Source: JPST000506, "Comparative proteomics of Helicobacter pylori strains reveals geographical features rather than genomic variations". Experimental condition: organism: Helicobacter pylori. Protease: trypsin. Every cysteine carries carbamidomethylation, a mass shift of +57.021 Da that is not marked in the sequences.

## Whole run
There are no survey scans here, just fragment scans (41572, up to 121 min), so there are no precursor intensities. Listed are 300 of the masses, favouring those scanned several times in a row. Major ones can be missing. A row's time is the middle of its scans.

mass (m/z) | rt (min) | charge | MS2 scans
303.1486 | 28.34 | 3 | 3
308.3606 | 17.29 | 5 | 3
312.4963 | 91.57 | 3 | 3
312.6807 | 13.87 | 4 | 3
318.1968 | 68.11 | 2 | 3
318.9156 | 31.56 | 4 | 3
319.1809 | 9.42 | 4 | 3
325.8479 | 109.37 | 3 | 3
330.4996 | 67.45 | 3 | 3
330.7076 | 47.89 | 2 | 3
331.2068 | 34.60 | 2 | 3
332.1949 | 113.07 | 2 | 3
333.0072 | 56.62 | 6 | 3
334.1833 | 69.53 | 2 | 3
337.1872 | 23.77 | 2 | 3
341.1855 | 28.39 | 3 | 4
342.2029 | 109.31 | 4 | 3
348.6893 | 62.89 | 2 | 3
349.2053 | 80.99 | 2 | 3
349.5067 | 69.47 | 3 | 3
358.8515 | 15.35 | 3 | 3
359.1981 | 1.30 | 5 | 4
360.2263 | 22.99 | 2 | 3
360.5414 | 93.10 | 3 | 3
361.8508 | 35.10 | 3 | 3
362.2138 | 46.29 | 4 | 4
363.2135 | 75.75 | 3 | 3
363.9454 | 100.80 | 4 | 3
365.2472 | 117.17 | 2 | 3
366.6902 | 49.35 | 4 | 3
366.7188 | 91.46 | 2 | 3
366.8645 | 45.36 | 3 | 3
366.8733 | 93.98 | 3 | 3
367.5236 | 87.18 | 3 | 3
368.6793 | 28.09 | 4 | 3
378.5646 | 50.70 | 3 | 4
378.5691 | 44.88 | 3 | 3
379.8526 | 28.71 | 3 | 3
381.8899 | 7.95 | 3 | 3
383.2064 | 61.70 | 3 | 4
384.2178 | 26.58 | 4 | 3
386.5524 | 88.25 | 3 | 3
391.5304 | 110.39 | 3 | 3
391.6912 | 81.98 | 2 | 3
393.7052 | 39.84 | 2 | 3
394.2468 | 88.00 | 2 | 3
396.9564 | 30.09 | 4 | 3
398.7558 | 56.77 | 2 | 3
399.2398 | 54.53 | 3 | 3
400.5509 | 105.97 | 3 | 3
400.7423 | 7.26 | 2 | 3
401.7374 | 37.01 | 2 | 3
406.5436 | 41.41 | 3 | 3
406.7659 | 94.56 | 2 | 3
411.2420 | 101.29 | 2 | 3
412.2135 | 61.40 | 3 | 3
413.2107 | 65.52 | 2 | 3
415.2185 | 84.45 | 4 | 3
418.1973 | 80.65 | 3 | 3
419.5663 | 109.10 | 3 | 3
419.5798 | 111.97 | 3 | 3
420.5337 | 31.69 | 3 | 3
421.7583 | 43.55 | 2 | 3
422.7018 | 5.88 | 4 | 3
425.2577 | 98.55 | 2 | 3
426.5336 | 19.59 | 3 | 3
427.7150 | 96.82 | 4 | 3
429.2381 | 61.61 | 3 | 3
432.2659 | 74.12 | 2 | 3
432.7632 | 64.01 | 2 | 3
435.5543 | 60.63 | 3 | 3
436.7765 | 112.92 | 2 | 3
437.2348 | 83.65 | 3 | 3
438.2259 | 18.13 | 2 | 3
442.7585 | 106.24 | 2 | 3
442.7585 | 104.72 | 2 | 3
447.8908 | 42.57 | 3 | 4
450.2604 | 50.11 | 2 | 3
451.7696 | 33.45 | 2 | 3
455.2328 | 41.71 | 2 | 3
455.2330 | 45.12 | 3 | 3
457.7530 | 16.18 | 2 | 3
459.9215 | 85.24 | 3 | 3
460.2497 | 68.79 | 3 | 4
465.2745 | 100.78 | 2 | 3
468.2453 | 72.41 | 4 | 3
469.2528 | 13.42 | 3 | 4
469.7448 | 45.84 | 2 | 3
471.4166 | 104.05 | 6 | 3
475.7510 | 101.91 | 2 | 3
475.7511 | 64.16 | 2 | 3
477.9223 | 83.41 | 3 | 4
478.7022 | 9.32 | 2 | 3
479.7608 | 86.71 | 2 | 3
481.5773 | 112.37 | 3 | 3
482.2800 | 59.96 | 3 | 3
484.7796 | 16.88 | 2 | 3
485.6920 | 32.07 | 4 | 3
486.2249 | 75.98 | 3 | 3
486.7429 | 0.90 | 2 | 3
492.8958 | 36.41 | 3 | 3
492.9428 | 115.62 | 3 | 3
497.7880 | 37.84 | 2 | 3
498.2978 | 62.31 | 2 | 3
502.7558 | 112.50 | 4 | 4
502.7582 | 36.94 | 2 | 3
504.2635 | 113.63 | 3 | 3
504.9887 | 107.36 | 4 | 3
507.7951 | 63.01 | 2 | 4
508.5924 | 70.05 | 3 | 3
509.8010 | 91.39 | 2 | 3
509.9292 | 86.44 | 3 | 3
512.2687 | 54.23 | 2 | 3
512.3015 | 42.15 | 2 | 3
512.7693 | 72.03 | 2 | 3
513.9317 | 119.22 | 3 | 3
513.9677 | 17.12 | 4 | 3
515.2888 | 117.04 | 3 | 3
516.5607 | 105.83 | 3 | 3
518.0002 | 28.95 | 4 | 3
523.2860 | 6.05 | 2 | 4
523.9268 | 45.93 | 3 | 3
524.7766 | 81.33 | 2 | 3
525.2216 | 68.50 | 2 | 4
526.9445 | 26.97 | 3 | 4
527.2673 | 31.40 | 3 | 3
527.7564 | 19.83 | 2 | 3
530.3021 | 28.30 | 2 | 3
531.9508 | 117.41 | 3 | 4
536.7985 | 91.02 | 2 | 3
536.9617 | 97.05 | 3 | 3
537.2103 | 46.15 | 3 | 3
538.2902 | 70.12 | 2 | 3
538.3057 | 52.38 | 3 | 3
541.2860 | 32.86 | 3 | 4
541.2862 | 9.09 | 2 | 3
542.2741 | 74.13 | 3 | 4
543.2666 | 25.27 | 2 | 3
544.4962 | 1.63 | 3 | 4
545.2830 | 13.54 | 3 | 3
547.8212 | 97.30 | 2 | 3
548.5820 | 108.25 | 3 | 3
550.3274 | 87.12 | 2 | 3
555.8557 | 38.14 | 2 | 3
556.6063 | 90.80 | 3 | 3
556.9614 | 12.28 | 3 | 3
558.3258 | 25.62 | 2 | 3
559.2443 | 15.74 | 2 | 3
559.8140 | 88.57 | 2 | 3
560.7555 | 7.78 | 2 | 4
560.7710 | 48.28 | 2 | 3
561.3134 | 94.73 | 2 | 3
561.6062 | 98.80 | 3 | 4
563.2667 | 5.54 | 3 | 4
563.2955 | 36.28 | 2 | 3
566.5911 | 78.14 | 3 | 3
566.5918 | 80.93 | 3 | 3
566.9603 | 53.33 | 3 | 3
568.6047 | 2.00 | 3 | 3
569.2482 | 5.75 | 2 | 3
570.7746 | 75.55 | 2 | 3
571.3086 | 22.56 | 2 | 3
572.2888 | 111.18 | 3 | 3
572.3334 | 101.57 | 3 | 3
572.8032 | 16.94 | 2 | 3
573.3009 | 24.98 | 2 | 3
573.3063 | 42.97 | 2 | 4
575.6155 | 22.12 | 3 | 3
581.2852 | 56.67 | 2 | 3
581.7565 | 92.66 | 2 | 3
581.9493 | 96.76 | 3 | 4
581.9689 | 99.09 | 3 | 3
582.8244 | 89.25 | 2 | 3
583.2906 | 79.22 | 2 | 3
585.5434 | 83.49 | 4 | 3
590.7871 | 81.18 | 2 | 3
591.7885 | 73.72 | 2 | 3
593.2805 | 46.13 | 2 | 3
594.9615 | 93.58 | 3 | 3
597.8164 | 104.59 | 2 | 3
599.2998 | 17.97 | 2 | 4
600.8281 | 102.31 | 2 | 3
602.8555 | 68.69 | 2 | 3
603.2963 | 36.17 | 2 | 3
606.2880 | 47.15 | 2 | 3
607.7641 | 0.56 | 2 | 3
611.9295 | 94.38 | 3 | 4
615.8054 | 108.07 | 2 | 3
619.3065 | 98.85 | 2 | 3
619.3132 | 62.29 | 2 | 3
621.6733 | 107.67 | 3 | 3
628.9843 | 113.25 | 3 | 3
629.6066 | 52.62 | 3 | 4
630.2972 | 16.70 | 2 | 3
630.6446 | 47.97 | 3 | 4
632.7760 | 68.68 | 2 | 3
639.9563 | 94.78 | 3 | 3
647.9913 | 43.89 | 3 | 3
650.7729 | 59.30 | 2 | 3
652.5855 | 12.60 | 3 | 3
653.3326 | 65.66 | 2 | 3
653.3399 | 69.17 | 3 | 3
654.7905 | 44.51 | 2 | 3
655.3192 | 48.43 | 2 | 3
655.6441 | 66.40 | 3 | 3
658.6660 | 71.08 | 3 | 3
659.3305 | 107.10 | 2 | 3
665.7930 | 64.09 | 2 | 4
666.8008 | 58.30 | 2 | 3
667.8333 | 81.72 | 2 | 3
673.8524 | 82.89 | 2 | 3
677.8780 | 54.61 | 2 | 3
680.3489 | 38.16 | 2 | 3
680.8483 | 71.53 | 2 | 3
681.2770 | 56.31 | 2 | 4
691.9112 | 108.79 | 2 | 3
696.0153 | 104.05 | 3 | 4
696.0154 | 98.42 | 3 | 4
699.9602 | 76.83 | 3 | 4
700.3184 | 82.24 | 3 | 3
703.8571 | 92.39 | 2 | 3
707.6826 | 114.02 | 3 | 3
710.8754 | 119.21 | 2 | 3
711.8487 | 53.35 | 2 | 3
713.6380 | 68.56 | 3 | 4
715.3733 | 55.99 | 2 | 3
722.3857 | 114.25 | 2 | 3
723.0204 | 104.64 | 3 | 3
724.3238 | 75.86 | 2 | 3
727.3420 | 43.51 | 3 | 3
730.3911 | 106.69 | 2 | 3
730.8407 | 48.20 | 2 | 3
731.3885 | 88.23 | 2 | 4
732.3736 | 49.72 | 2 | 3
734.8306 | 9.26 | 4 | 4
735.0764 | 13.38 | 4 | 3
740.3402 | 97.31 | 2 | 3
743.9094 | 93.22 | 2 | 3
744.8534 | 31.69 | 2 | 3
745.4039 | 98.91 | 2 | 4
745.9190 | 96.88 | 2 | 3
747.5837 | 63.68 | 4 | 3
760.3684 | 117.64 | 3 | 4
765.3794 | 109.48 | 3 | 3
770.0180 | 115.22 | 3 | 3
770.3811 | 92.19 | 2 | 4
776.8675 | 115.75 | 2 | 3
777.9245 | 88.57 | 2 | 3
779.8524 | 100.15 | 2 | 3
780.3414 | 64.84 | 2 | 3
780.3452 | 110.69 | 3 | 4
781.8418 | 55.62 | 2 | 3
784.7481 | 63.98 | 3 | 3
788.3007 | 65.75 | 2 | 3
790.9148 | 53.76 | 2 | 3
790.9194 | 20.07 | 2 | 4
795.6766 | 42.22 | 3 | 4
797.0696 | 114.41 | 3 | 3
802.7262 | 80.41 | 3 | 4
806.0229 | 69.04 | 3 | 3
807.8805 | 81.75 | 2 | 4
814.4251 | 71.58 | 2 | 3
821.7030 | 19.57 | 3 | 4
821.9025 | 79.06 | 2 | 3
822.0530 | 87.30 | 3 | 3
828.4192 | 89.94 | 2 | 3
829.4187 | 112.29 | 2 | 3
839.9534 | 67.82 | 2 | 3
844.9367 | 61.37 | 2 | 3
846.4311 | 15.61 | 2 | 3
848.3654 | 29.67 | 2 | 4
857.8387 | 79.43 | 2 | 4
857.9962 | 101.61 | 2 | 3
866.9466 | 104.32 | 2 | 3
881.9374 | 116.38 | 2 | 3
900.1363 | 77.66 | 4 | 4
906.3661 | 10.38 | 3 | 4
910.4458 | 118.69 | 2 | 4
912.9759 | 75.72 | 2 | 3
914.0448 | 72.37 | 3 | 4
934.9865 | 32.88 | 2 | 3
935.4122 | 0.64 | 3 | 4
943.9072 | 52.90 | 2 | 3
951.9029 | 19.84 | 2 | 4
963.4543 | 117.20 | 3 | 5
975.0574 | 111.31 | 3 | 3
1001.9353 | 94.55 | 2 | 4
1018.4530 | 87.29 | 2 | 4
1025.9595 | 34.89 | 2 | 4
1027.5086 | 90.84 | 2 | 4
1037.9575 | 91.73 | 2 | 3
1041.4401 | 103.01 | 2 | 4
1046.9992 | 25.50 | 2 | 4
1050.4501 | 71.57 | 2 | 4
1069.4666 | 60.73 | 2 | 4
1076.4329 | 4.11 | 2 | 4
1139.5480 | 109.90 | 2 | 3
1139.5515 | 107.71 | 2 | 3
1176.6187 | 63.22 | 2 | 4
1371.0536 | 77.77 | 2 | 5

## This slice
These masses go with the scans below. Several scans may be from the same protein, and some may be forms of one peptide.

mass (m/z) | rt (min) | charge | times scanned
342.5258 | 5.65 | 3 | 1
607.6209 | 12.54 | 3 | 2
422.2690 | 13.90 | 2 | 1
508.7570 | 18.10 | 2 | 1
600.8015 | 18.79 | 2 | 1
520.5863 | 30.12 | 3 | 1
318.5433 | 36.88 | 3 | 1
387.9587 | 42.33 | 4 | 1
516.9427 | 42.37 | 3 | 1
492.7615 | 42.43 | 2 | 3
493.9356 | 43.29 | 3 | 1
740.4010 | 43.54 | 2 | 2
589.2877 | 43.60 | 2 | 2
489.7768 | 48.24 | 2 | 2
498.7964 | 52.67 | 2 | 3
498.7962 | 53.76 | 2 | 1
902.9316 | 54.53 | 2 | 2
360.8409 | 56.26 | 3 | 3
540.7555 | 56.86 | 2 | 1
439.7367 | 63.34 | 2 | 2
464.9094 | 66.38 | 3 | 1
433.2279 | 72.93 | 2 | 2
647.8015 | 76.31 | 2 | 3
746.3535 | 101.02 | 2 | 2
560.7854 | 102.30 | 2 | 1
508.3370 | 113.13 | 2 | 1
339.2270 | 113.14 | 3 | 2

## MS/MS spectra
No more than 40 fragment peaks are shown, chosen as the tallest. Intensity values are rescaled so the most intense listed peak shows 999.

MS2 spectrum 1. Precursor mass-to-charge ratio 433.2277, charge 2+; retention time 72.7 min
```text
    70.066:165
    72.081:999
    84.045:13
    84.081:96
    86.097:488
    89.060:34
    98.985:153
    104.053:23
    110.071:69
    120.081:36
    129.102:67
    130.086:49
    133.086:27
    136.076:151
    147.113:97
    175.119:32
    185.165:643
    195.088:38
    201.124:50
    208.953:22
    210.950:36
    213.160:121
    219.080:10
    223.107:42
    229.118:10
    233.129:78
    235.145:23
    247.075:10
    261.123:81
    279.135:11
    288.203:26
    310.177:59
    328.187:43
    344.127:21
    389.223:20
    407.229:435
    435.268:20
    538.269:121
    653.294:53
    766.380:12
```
Possible sequences:
#1 VLDMPYK (prob. 0.99)
Peak labels: immonium V at 72.081 | a2 at 185.165 | immonium L/I at 86.097 | y3 at 407.229 | immonium P at 70.066 | immonium Y at 136.076 | b2 at 213.160 | y4 at 538.269 | y1 at 147.113 | immonium K-NH3 at 84.081 | y4-NH3++ at 261.123 | y1-H2O at 129.102 | y2 at 310.177 | y5 at 653.294 | internal LD-CO at 201.124 | y1-NH3 at 130.086 | b3 at 328.187 | immonium M at 104.053 | internal DMP at 344.127 | y6 at 766.380 | internal LD at 229.118 | internal DM-CO at 219.080 | internal DM at 247.075

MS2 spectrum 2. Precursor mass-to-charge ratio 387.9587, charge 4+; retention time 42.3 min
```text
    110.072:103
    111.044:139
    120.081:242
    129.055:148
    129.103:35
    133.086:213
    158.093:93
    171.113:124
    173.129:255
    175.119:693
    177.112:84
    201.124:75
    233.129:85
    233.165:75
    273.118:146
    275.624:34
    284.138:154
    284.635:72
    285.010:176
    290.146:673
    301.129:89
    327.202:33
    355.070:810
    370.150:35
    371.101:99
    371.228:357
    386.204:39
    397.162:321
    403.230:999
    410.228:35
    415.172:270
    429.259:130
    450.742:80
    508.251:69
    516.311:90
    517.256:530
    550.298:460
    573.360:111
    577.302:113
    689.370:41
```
Possible sequences:
#1 RSGKPYGTADILDR (prob. 0.90)
Peak labels: y3 at 403.230 | y1 at 175.119 | y2 at 290.146 | b10++ at 517.256 | b3-NH3 at 284.138 | y2-NH3 at 273.118 | b4 at 429.259 | y1-NH3 at 158.093 | y4 at 516.311 | b9-H2O++ at 450.742 | b10-H2O++ at 508.251 | b6 at 689.370 | y3-NH3 at 386.204

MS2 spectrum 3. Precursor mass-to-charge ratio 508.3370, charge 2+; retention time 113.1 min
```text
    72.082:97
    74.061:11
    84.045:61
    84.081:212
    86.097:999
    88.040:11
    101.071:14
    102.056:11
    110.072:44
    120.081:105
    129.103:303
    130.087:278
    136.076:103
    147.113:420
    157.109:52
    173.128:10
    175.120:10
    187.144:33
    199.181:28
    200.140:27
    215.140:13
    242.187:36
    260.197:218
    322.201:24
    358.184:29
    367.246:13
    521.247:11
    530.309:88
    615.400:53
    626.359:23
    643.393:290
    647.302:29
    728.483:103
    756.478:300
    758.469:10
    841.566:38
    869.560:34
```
Possible sequences:
#1 RPLYLIIK (prob. 0.99)
Peak labels: immonium L/I at 86.097 | y1 at 147.113 | y1-H2O at 129.103 | b6 at 756.478 | b5 at 643.393 | y1-NH3 at 130.087 | y2 at 260.197 | immonium K-NH3 at 84.081 | a6 at 728.483 | immonium Y at 136.076 | b4 at 530.309 | a5 at 615.400 | a7 at 841.566 | y2-H2O at 242.187 | b7 at 869.560 | b5++ at 322.201 | b3 at 367.246

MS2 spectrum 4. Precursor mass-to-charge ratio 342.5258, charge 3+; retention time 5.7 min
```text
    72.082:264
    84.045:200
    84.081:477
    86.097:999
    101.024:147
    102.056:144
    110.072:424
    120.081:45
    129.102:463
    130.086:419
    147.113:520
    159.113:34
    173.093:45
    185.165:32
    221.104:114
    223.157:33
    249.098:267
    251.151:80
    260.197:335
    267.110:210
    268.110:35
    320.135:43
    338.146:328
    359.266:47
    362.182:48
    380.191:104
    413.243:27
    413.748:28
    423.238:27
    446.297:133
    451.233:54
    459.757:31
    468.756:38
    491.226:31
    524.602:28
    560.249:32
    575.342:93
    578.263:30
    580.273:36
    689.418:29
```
Possible sequences:
#1 AEHIESVIK (prob. 0.99)
Peak labels: immonium L/I at 86.097 | y1 at 147.113 | immonium K-NH3 at 84.081 | y1-H2O at 129.102 | immonium H at 110.072 | y1-NH3 at 130.086 | y2 at 260.197 | b3 at 338.146 | internal EH-H2O at 249.098 | immonium V at 72.082 | internal EH at 267.110 | immonium E-H2O at 84.045 | immonium E at 102.056 | y4 at 446.297 | internal EHI at 380.191 | y5 at 575.342 | internal HI at 251.151 | b4 at 451.233 | internal EHI-H2O at 362.182 | y3 at 359.266 | a2 at 173.093 | b3-H2O at 320.135 | y8-H2O++ at 468.756 | b5 at 580.273 | internal HI-CO at 223.157 | y7++ iso1 at 413.748 | a4 at 423.238 | y7++ at 413.243

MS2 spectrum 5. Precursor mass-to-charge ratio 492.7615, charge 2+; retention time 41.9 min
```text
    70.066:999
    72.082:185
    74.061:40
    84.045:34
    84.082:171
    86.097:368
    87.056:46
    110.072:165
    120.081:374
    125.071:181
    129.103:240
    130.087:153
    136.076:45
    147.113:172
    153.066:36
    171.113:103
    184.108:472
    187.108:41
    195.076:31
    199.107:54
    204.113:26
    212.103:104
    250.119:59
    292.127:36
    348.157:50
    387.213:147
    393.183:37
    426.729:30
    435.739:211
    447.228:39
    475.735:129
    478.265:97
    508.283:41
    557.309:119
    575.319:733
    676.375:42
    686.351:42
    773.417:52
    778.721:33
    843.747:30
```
Possible sequences:
#1 NPPTPPSFK (prob. 0.99)
Peak labels: immonium P at 70.066 | y5 at 575.319 | a2 at 184.108 | immonium F at 120.081 | y1-H2O at 129.103 | y8++ at 435.739 | y1 at 147.113 | immonium K-NH3 at 84.082 | y1-NH3 at 130.087 | y7++ at 387.213 | y5-H2O at 557.309 | b2 at 212.103 | internal PT-CO at 171.113 | y4 at 478.265 | internal PT at 199.107 | y7 at 773.417 | a1 at 87.056 | y6 at 676.375 | immonium T at 74.061 | b4-NH3 at 393.183 | b3-NH3 at 292.127 | b2-NH3 at 195.076 | y8-H2O++ at 426.729

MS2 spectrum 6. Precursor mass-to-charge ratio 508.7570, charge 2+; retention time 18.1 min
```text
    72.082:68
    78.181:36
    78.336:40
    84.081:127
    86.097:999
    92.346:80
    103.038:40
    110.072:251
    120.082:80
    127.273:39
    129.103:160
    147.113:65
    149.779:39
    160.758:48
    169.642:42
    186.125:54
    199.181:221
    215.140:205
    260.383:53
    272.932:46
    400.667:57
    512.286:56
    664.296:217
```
Possible sequences: not identified

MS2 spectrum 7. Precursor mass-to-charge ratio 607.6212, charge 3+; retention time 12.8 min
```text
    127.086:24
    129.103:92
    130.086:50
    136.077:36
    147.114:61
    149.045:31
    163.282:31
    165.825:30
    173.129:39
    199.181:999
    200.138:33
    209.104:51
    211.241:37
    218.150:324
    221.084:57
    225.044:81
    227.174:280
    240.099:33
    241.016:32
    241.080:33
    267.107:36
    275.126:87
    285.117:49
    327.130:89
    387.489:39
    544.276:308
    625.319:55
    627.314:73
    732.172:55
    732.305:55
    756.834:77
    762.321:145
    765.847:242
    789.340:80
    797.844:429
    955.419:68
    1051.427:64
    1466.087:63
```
Possible sequences:
#1 IIATNDTHYTM[+15.9949]PNDAK (prob. 0.90)
Peak labels: a2 at 199.181 | y14++ at 797.844 | y2 at 218.150 | y5 at 544.276 | b2 at 227.174 | y14-CH4SO++ at 765.847 | y13++ at 762.321 | y1-H2O at 129.103 | internal PND at 327.130 | y14-NH3++ at 789.340 | y6-CH4SO at 627.314 | y8 at 955.419 | y1 at 147.114 | y1-NH3 at 130.086 | immonium Y at 136.077 | y2-H2O at 200.138

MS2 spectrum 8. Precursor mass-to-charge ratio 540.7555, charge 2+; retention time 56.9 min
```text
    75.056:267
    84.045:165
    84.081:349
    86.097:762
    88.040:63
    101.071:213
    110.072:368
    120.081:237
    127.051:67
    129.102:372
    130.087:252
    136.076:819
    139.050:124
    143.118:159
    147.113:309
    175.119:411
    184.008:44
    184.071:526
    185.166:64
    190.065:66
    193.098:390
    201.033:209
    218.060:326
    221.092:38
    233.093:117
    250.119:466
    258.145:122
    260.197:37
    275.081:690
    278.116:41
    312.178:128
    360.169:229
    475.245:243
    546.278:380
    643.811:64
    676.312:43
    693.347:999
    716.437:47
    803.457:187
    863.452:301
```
Possible sequences:
#1 GCGIFAYHR (prob. 0.99)
Peak labels: y5 at 693.347 | immonium Y at 136.076 | immonium L/I at 86.097 | b3 at 275.081 | y1 at 175.119 | y4 at 546.278 | immonium H at 110.072 | b2 at 218.060 | y7 at 863.452 | y3 at 475.245 | immonium F at 120.081 | y2 at 312.178 | a2 at 190.065

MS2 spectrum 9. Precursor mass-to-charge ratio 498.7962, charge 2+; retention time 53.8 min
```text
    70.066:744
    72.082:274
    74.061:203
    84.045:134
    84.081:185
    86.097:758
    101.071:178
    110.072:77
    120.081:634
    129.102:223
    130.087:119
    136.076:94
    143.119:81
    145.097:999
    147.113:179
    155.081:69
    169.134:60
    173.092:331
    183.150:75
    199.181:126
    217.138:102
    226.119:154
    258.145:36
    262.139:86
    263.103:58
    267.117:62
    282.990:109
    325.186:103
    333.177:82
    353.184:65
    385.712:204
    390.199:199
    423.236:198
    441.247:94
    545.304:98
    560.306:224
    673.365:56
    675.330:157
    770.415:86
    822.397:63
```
Possible sequences:
#1 ILPQIEQR (prob. 0.90)
Peak labels: immonium L/I at 86.097 | immonium P at 70.066 | y6++ at 385.712 | immonium Q at 101.071 | immonium E-H2O at 84.045 | a2 at 199.181 | y4 at 545.304 | y6 at 770.415 | y5 at 673.365

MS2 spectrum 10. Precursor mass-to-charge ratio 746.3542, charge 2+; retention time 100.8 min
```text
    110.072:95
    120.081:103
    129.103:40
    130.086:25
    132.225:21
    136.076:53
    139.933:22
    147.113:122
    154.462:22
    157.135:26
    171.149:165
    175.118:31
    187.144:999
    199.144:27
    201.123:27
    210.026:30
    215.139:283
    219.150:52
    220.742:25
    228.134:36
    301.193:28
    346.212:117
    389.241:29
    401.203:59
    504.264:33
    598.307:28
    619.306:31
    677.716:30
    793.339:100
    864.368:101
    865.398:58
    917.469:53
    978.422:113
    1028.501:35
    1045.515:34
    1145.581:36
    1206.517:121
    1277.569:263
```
Possible sequences:
#1 TIADLNACEDIEK (prob. 0.99)
Peak labels: a2 at 187.144 | b2 at 215.139 | y11 at 1277.569 | y1 at 147.113 | y10 at 1206.517 | y8 at 978.422 | y7 at 864.368 | y6 at 793.339 | b4 at 401.203 | y1-H2O at 129.103 | internal LN at 228.134 | y4 at 504.264 | y3 at 389.241 | y1-NH3 at 130.086

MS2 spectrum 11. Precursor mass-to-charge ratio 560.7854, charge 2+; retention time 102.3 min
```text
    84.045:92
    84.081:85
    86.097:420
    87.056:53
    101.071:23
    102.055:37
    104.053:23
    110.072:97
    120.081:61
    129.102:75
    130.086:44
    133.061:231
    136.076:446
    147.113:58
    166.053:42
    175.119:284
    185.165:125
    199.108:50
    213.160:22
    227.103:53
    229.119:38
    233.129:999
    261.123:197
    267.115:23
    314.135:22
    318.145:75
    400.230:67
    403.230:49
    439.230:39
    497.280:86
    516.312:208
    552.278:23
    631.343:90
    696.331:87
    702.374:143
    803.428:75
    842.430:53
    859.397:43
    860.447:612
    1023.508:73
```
Against scan 2, this peptide measures about 428.25 Da lighter. Recurring here: that scan's y1, y3 and y4. Moved by the same mass: scan 2's b6 to 261.123 (b2 here).
Possible sequences:
#1 PYGTADILDR (prob. 0.99)
Peak labels: a2 at 233.129 | y8 at 860.447 | immonium Y at 136.076 | immonium L/I at 86.097 | y1 at 175.119 | y4 at 516.312 | b2 at 261.123 | y6 at 702.374 | y5 at 631.343 | y7 at 803.428 | b3 at 318.145 | y9 at 1023.508 | y8-H2O at 842.430 | y3 at 403.230 | internal DI at 229.119 | parent-NH3++ at 552.278

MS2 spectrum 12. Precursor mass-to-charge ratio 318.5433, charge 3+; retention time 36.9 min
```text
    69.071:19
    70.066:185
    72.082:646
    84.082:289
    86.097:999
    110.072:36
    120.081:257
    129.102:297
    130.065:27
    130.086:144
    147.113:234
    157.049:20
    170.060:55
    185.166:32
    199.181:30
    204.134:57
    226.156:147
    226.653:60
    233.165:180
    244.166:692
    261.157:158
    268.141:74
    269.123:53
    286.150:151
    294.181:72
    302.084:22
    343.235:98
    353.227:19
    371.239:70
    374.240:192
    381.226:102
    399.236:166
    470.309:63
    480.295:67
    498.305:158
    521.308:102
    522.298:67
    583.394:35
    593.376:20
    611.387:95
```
Possible sequences:
#1 ERLVLVPK (prob. 0.99)
Peak labels: immonium L/I at 86.097 | y2 at 244.166 | immonium V at 72.082 | y1-H2O at 129.102 | immonium K-NH3 at 84.082 | y1 at 147.113 | immonium P at 70.066 | b3 at 399.236 | b4 at 498.305 | b2 at 286.150 | y2-H2O at 226.156 | y1-NH3 at 130.086 | b3-H2O at 381.226 | y3 at 343.235 | b5 at 611.387 | b2-H2O at 268.141 | a3 at 371.239 | b4-H2O at 480.295 | a4 at 470.309 | b2-NH3 at 269.123 | a5 at 583.394 | b5-H2O at 593.376

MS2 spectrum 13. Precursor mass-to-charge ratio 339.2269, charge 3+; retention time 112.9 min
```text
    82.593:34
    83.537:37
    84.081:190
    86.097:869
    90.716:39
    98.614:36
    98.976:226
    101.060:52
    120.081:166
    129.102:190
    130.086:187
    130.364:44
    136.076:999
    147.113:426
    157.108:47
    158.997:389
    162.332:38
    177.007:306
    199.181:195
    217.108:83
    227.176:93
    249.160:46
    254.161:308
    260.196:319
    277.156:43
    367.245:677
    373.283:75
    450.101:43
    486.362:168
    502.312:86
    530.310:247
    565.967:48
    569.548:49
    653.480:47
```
The same neutral mass as scan 3, at another charge and at about the same time. Recurring here: that scan's b3, b4, y1 and y2.
Possible sequences:
#1 RPLYLIIK (prob. 0.99)
Peak labels: immonium Y at 136.076 | immonium L/I at 86.097 | b3 at 367.245 | y1 at 147.113 | y2 at 260.196 | b2 at 254.161 | b4 at 530.310 | internal LI-CO at 199.181 | y1-H2O at 129.102 | immonium K-NH3 at 84.081 | y1-NH3 at 130.086 | y4 at 486.362 | internal LI at 227.176 | a4 at 502.312 | y3 at 373.283 | internal LY-CO at 249.160 | internal LY at 277.156

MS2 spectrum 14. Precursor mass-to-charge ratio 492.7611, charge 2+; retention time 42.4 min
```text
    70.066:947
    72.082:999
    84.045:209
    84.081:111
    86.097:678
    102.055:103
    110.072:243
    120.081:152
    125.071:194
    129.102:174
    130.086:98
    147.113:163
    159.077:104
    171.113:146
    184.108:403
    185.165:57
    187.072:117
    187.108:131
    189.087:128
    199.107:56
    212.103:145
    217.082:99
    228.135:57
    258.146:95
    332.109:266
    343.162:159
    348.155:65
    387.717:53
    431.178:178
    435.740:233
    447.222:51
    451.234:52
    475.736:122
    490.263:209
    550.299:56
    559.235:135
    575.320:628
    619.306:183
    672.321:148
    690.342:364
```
The same precursor as scan 5. Shared peaks include that scan's b2, y1, y5 and y8++.
Possible sequences:
#1 NPPTPPSFK (prob. 0.98)
Peak labels: immonium P at 70.066 | y5 at 575.320 | a2 at 184.108 | y8++ at 435.740 | internal PPTPP at 490.263 | y1-H2O at 129.102 | y1 at 147.113 | immonium F at 120.081 | b2 at 212.103 | immonium K-NH3 at 84.081 | y1-NH3 at 130.086

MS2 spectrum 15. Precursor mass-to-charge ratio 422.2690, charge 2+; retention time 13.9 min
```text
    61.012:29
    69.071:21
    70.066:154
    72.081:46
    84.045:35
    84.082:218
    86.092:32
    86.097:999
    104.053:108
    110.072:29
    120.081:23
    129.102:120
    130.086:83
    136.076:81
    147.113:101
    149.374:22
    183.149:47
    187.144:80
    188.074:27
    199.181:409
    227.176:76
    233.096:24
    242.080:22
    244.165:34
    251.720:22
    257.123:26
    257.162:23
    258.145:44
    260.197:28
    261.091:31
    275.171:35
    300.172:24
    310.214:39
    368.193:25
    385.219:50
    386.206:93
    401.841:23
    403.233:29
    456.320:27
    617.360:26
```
Possible sequences:
#1 LLTIQQK (prob. 0.90)
Peak labels: immonium L/I at 86.097 | a2 at 199.181 | immonium K-NH3 at 84.082 | y1-H2O at 129.102 | y1 at 147.113 | y3-NH3 at 386.206 | y1-NH3 at 130.086 | b2 at 227.176 | y3-H2O at 385.219 | y2-NH3 at 258.145 | b3-H2O at 310.214 | y2 at 275.171 | immonium Q-NH3 at 84.045 | y3 at 403.233 | internal QQ at 257.123 | y5 at 617.360 | y2-H2O at 257.162

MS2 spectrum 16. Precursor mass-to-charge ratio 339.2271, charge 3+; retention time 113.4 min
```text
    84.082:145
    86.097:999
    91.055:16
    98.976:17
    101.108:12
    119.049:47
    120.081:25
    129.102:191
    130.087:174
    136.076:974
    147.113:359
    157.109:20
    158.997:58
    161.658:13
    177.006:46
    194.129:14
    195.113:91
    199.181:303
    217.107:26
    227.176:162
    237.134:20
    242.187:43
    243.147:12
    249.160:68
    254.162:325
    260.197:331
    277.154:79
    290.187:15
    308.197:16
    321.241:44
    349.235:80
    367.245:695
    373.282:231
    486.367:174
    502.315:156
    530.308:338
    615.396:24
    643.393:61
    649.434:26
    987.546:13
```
The same neutral mass as scan 3, at another charge and at about the same time. Recurring here: that scan's b3, b4, b5, y1 and y2.
Possible sequences:
#1 RPLYLIIK (prob. 0.99)
Peak labels: immonium L/I at 86.097 | immonium Y at 136.076 | b3 at 367.245 | y1 at 147.113 | b4 at 530.308 | y2 at 260.197 | b2 at 254.162 | internal LI-CO at 199.181 | y3 at 373.282 | y1-H2O at 129.102 | y1-NH3 at 130.087 | y4 at 486.367 | internal LI at 227.176 | a4 at 502.315 | immonium K-NH3 at 84.082 | b3-H2O at 349.235 | internal LY at 277.154 | internal LY-CO at 249.160 | b5 at 643.393 | y2-H2O at 242.187 | y5 at 649.434 | a5 at 615.396 | b2-NH3 at 237.134 | immonium K at 101.108

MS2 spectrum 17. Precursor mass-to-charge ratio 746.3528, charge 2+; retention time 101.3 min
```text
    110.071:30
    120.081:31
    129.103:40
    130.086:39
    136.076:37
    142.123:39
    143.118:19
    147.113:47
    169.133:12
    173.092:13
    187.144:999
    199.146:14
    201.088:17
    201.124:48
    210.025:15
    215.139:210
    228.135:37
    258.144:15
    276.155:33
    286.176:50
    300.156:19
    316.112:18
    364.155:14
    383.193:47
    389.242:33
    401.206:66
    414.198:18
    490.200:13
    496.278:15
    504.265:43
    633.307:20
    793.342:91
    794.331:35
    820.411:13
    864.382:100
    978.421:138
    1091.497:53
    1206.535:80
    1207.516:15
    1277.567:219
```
Same precursor as scan 10. The peaks in common include scan 10's y1, y3, y4, y6, y7, y8, y10 and y11.
Possible sequences:
#1 TIADLNACEDIEK (prob. 0.99)
Peak labels: a2 at 187.144 | y11 at 1277.567 | b2 at 215.139 | y8 at 978.421 | y7 at 864.382 | y6 at 793.342 | y10 at 1206.535 | b4 at 401.206 | y9 at 1091.497 | b3 at 286.176 | b4-H2O at 383.193 | y1 at 147.113 | y4 at 504.265 | y1-H2O at 129.103 | y1-NH3 at 130.086 | internal LN at 228.135 | y2 at 276.155 | y3 at 389.242 | y5 at 633.307 | internal IAD at 300.156 | internal ADLN at 414.198 | b5-H2O at 496.278 | y2-H2O at 258.144

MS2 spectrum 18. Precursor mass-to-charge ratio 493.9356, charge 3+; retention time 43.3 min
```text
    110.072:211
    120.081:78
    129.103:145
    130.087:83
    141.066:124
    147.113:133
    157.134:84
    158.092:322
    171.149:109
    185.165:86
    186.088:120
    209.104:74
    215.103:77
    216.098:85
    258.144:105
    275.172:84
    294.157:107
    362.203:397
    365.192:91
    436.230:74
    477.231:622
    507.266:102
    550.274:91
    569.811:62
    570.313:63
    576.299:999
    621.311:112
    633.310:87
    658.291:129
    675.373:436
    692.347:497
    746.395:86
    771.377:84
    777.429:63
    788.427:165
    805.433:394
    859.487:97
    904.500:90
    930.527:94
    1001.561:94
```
Possible sequences:
#1 NAGVHAAALVVDSQK (prob. 0.99)
Peak labels: y5 at 576.299 | y4 at 477.231 | b8 at 692.347 | y6 at 675.373 | y3 at 362.203 | b9 at 805.433 | a2 at 158.092 | immonium H at 110.072 | y1-H2O at 129.103 | y1 at 147.113 | b2 at 186.088 | b7 at 621.311 | internal GVH at 294.157 | y2-NH3 at 258.144 | y8 at 859.487 | y10 at 1001.561 | y9 at 930.527 | b6 at 550.274 | internal AGVH at 365.192 | b10 at 904.500 | internal SQ at 216.098 | y2 at 275.172 | y1-NH3 at 130.087 | internal VD at 215.103 | internal HA at 209.104 | y11++ iso1 at 570.313 | y11++ at 569.811

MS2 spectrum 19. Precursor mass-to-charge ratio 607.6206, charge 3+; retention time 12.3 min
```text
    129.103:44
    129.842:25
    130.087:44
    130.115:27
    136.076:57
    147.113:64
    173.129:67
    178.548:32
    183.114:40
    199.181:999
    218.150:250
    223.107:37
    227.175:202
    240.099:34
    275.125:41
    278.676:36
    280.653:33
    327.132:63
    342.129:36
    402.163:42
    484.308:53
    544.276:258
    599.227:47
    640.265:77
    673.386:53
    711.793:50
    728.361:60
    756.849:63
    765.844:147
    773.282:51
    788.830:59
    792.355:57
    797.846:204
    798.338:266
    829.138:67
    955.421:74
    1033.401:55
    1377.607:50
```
The same precursor as scan 7. Shared peaks include that scan's b2, y1, y2, y5, y8 and y14++.
Possible sequences:
#1 IIATNDTHYTM[+15.9949]PNDAK (prob. 0.90)
Peak labels: a2 at 199.181 | y5 at 544.276 | y2 at 218.150 | y14++ at 797.846 | b2 at 227.175 | y14-CH4SO++ at 765.844 | y8 at 955.421 | y1 at 147.113 | internal PND at 327.132 | y7-CH4SO at 728.361 | y14-H2O++ at 788.830 | immonium Y at 136.076 | y7 at 792.355 | y1-H2O at 129.103 | y1-NH3 at 130.087 | internal ATND at 402.163

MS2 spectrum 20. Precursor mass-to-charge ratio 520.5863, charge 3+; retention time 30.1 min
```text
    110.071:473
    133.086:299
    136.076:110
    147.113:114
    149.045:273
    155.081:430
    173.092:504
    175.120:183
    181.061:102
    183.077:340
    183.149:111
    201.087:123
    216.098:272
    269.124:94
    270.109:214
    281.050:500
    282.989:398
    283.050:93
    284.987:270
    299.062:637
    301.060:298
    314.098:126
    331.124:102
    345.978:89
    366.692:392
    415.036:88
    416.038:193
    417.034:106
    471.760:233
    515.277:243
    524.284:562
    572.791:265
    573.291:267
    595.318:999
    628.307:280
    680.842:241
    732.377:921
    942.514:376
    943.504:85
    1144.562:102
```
Possible sequences:
#1 EASQDSPIHASVYR (prob. 0.99)
Peak labels: y5 at 595.318 | y6 at 732.377 | y4 at 524.284 | a2 at 173.092 | immonium H at 110.071 | y6++ at 366.692 | y8 at 942.514 | b2-H2O at 183.077 | y11-NH3++ at 628.307 | internal SQ at 216.098 | y10++ iso1 at 573.291 | y10++ at 572.791 | y9++ at 515.277 | y8++ at 471.760 | b3-H2O at 270.109 | y1 at 175.120 | b2 at 201.087 | immonium Y at 136.076 | y10 at 1144.562 | internal SQD at 331.124

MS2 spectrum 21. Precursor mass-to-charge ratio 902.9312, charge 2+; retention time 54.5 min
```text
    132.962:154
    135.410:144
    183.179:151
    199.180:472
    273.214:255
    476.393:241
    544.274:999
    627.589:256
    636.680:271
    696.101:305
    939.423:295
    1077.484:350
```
Possible sequences:
#1 IIATNDTHYTMPNDAK (prob. 0.60)
#2 none of these (prob. 0.40)
Peak labels: y5 at 544.274 | a2 at 199.180 | y8 at 939.423

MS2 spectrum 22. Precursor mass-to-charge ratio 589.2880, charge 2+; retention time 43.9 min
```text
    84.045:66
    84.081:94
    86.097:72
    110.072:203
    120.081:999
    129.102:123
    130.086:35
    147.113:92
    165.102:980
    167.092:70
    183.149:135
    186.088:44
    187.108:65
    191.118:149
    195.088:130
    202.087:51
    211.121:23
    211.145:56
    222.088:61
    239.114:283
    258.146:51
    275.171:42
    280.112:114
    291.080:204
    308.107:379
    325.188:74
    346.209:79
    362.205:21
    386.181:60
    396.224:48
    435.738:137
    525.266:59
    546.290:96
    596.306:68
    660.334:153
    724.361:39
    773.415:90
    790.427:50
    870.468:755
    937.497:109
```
Possible sequences:
#1 FCPLNAEAQK (prob. 0.99)
Peak labels: immonium F at 120.081 | y8 at 870.468 | b2 at 308.107 | y6 at 660.334 | y8++ at 435.738 | internal PL-CO at 183.149 | y1-H2O at 129.102 | a2 at 280.112 | y5 at 546.290 | immonium K-NH3 at 84.081 | y1 at 147.113 | y7 at 773.415 | y3 at 346.209 | internal PLN at 325.188 | immonium L/I at 86.097 | internal PLNAEA at 596.306 | immonium E-H2O at 84.045 | internal PLNAE at 525.266 | internal PL at 211.145 | y2-NH3 at 258.146 | internal PLNA at 396.224 | internal NA at 186.088 | y2 at 275.171 | y1-NH3 at 130.086
Probably mixed in: THFSVELSQK [z=2] - b2 at 239.114 | y3 at 362.205 | b3 at 386.181 | y7 at 790.427 | y8 at 937.497

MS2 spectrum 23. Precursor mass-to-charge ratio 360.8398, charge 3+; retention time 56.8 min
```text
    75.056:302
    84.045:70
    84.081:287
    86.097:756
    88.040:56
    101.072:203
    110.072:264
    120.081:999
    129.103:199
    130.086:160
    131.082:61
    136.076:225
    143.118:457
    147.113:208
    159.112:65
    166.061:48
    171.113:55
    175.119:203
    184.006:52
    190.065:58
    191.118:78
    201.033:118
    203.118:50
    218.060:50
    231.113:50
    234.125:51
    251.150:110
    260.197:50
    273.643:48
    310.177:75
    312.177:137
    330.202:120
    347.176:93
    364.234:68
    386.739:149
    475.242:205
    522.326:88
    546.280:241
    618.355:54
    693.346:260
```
Same neutral mass as scan 8, in a different charge state and at about the same time. The peaks in common include that scan's b2, y1, y2, y3, y4 and y5.
Possible sequences:
#1 GCGIFAYHR (prob. 0.99)
Peak labels: immonium F at 120.081 | immonium L/I at 86.097 | internal GI-CO at 143.118 | immonium H at 110.072 | y5 at 693.346 | y4 at 546.280 | immonium Y at 136.076 | y3 at 475.242 | y1 at 175.119 | y2 at 312.177 | y5++ at 347.176 | a2 at 190.065 | internal GI at 171.113 | b2 at 218.060 | y4++ at 273.643

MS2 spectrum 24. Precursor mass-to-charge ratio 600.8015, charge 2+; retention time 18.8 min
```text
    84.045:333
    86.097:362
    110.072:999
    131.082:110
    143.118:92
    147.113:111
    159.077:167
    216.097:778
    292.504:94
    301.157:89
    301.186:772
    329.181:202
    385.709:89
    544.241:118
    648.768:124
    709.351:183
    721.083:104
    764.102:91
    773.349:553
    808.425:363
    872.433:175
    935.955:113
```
Possible sequences:
#1 TGGIVTQYSM[+15.9949]K (prob. 0.99)
Peak labels: b3 at 216.097 | a4 at 301.186 | y6 at 773.349 | y7-CH4SO at 808.425 | immonium L/I at 86.097 | immonium Q-NH3 at 84.045 | b4 at 329.181 | y6-CH4SO at 709.351 | y7 at 872.433 | b2 at 159.077 | y4 at 544.241 | y1 at 147.113 | a2 at 131.082

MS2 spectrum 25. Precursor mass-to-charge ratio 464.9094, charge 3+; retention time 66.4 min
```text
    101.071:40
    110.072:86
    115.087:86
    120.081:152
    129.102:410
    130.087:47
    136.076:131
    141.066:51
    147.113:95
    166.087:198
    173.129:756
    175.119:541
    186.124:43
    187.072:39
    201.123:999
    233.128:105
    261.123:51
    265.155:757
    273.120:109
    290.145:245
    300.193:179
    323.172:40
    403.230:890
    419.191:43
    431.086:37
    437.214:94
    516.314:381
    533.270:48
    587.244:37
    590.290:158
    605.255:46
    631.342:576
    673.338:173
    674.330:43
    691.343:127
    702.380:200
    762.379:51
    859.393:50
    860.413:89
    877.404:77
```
Compared with scan 2, the neutral mass is about 156.10 Da lighter. Shared peaks include scan 2's y1, y2, y3 and y4. Moved by the same mass: that scan's b6 to 533.270 (b5 here).
Possible sequences:
#1 SGKPYGTADILDR (prob. 0.99)
Peak labels: y3 at 403.230 | y5 at 631.342 | y1 at 175.119 | y4 at 516.314 | y2 at 290.145 | y6 at 702.380 | b7-H2O at 673.338 | b6 at 590.290 | immonium Y at 136.076 | b7 at 691.343 | y2-NH3 at 273.120 | internal PY-CO at 233.128 | b9 at 877.404 | internal PY at 261.123 | b8 at 762.379 | b9-H2O at 859.393 | b5 at 533.270 | internal PYGTAD at 605.255 | internal GK at 186.124 | internal PYGT at 419.191 | internal AD at 187.072

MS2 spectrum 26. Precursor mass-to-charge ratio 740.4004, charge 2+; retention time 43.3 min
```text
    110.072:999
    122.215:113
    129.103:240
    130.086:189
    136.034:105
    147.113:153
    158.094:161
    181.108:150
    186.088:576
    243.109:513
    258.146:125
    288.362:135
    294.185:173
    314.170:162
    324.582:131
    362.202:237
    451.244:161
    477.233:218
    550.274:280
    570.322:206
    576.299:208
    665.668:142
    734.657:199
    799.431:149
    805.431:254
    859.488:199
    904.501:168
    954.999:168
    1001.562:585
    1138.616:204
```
The same neutral mass as scan 18, in a different charge state and at about the same time. Shared peaks include scan 18's b9, b10, y1, y3, y4, y5, y8 and y10.
Possible sequences:
#1 NAGVHAAALVVDSQK (prob. 0.99)
Peak labels: immonium H at 110.072 | y10 at 1001.562 | b2 at 186.088 | b3 at 243.109 | b6 at 550.274 | b9 at 805.431 | y1-H2O at 129.103 | y3 at 362.202 | y4 at 477.233 | y5 at 576.299 | y11 at 1138.616 | y8 at 859.488 | y1-NH3 at 130.086 | b10 at 904.501 | internal VVD at 314.170 | a2 at 158.094 | y1 at 147.113 | y2-NH3 at 258.146

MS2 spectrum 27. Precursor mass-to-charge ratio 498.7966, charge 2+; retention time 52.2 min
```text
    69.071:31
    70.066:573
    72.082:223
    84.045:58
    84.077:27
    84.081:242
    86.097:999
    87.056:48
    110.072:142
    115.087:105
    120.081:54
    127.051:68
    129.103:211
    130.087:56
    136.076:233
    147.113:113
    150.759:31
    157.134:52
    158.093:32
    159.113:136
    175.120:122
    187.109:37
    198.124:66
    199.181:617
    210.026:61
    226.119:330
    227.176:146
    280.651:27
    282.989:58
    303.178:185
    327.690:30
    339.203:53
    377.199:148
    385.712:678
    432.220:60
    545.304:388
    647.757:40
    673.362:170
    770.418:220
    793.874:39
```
Same precursor as scan 9, but 2 min earlier. The peaks in common include scan 9's y4, y5, y6 and y6++.
Possible sequences:
#1 ILPQIEQR (prob. 0.99)
Peak labels: immonium L/I at 86.097 | y6++ at 385.712 | a2 at 199.181 | immonium P at 70.066 | y4 at 545.304 | internal PQ at 226.119 | y6 at 770.418 | y2 at 303.178 | y5 at 673.362 | y6-NH3++ at 377.199 | b2 at 227.176 | y1 at 175.120 | internal PQ-CO at 198.124 | y3 at 432.220 | immonium E-H2O at 84.045 | internal LPQ at 339.203 | y1-NH3 at 158.093

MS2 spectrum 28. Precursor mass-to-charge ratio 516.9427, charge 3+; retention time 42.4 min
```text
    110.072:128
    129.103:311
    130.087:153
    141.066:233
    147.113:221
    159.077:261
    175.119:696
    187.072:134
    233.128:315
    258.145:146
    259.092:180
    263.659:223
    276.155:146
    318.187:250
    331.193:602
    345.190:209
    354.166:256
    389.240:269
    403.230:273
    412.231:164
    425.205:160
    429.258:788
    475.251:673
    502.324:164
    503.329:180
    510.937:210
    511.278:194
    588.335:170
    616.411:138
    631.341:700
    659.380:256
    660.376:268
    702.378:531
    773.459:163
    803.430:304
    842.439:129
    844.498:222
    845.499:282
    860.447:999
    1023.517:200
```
Same neutral mass as scan 2, in a different charge state and at about the same time. Shared peaks include scan 2's b4, y1 and y3.
Possible sequences:
#1 RSGKPYGTADILDR (prob. 0.99)
Peak labels: y8 at 860.447 | b4 at 429.258 | y5 at 631.341 | y1 at 175.119 | y6 at 702.378 | y7 at 803.430 | y3 at 403.230 | internal GT at 159.077 | internal GT-H2O at 141.066 | b5++ at 263.659 | parent-H2O+++ at 510.937 | b6++ at 345.190 | y9 at 1023.517 | b4-NH3 at 412.231 | internal AD at 187.072 | y8-H2O at 842.439

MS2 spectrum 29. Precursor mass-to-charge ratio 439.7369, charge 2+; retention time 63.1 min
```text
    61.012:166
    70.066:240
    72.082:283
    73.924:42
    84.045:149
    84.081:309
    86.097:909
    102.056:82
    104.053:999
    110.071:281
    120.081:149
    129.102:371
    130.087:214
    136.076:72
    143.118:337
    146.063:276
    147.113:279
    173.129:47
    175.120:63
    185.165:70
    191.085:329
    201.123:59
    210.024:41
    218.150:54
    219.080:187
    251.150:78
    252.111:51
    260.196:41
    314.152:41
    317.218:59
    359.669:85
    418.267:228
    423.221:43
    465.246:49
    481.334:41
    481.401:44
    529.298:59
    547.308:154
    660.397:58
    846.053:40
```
Possible sequences:
#1 MSLETGLK (prob. 0.99)
Peak labels: immonium M at 104.053 | immonium L/I at 86.097 | y1-H2O at 129.102 | a2 at 191.085 | immonium K-NH3 at 84.081 | y1 at 147.113 | y4 at 418.267 | y1-NH3 at 130.087 | b2 at 219.080 | y5 at 547.308 | immonium E-H2O at 84.045 | immonium E at 102.056 | y3 at 317.218 | y5-H2O at 529.298 | y4-NH3++ at 201.123 | y6 at 660.397 | b3-H2O at 314.152 | y2 at 260.196

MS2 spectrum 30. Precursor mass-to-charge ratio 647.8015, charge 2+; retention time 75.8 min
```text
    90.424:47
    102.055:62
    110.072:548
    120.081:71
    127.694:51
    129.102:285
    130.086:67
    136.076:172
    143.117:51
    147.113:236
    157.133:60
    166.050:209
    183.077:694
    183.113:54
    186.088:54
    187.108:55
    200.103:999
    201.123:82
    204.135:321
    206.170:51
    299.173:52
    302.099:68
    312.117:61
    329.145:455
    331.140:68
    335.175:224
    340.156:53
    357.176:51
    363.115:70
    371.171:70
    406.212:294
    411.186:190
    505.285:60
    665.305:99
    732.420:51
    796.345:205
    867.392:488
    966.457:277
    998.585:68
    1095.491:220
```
Possible sequences:
#1 AQEVAMCVAMGK (prob. 0.99)
Peak labels: b2 at 200.103 | b2-NH3 at 183.077 | y8 at 867.392 | b3 at 329.145 | y2 at 204.135 | y4 at 406.212 | y1-H2O at 129.102 | y9 at 966.457 | y1 at 147.113 | y3 at 335.175 | y10 at 1095.491 | y7 at 796.345 | b4-NH3 at 411.186 | y6 at 665.305 | internal AMC at 363.115 | internal CVA at 331.140 | y1-NH3 at 130.086 | immonium E at 102.055 | b3-NH3 at 312.117 | y5 at 505.285 | y2-NH3 at 187.108 | internal QEV at 357.176

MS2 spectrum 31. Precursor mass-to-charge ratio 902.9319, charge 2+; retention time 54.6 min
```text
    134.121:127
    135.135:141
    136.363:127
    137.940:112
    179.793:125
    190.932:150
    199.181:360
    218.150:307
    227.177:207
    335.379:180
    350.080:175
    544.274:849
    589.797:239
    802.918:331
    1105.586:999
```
Against scan 19, this peptide measures about 15.99 Da lighter. Shared peaks include scan 19's b2, y2 and y5.
Possible sequences:
#1 IIATNDTHYTMPNDAK (prob. 0.60)
#2 none of these (prob. 0.40)
Peak labels: y5 at 544.274 | a2 at 199.181 | y2 at 218.150 | b2 at 227.177

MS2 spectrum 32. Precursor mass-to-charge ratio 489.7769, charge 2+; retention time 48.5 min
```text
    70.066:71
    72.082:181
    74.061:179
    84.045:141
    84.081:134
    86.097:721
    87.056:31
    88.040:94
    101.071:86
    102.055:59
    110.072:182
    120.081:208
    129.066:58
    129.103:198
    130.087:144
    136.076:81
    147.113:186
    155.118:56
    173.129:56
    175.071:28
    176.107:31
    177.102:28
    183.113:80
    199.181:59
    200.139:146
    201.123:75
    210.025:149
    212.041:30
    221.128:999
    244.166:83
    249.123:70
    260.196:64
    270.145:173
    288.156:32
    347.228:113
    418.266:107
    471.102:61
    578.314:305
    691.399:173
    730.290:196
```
Possible sequences:
#1 SSILGSSSLK (prob. 0.99)
Peak labels: immonium L/I at 86.097 | y6 at 578.314 | y1-H2O at 129.103 | y1 at 147.113 | b3-H2O at 270.145 | y7 at 691.399 | y1-NH3 at 130.087 | immonium K-NH3 at 84.081 | y3 at 347.228 | y2 at 260.196 | b3 at 288.156 | b2 at 175.071

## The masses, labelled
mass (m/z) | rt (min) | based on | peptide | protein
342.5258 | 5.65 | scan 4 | AEHIESVIK | tmk
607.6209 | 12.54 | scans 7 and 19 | IIATNDTHYTM[+15.9949]PNDAK | dnaE
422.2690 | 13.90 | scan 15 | LLTIQQK | tmk
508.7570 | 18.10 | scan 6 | not assigned | -
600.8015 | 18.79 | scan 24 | TGGIVTQYSM[+15.9949]K | dnaE
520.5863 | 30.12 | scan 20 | EASQDSPIHASVYR | Class II aldolase/adducin N-terminal domain-containing protein (A0A2A6SIR8)
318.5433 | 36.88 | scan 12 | ERLVLVPK | a variant or close relative of dnaE
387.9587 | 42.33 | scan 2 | RSGKPYGTADILDR | dnaE
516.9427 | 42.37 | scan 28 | RSGKPYGTADILDR | dnaE
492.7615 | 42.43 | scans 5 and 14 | NPPTPPSFK | dnaE
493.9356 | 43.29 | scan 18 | NAGVHAAALVVDSQK | dnaE
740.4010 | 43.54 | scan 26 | NAGVHAAALVVDSQK | dnaE
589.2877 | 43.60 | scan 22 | FCPLNAEAQK | a variant or close relative of YifB family Mg chelatase-like AAA ATPase (A0AAW8XEB4)
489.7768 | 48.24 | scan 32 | SSILGSSSLK | YifB family Mg chelatase-like AAA ATPase (A0AAW8XEB4)
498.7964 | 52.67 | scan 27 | ILPQIEQR | Outer membrane protein (A0A496JF80)
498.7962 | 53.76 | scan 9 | ILPQIEQR | Outer membrane protein (A0A496JF80)
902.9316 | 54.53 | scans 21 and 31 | IIATNDTHYTMPNDAK (uncertain) | dnaE, if the peptide is right
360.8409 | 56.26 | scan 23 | GCGIFAYHR | Class II aldolase/adducin N-terminal domain-containing protein (A0A2A6SIR8)
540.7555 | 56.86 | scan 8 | GCGIFAYHR | Class II aldolase/adducin N-terminal domain-containing protein (A0A2A6SIR8)
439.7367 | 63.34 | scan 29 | MSLETGLK | dnaE
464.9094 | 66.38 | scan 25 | SGKPYGTADILDR | dnaE
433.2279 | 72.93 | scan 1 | VLDMPYK | dnaE
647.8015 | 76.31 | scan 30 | AQEVAMCVAMGK | dnaE
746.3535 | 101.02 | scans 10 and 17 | TIADLNACEDIEK | YifB family Mg chelatase-like AAA ATPase (A0AAW8XEB4)
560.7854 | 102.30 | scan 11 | PYGTADILDR | dnaE
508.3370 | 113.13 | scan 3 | RPLYLIIK | dnaE
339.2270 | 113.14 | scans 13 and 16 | RPLYLIIK | dnaE

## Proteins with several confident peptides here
- Scans 1, 2, 3, 5, 7, 11, 12, 13, 14, 16, 18, 19, 24, 25, 26, 28, 29 and 30: 12 peptides of DNA polymerase III subunit alpha (dnaE, Q9ZJF9) or of its close relatives. Scans 21 and 31 may belong here too.
- Scans 4 and 15: 2 peptides of Thymidylate kinase (tmk, Q9ZJE5). These scans cover residues 65-73 and 145-151 of its 191 residues.
- Scans 8, 20 and 23: 2 peptides of Class II aldolase/adducin N-terminal domain-containing protein (B0X69_03295, A0A2A6SIR8). These scans cover residues 78-91 and 167-175 of its 212 residues.
- Scans 10, 17, 22 and 32: 3 peptides of YifB family Mg chelatase-like AAA ATPase (RGC53_02545, A0AAW8XEB4) or of its close relatives.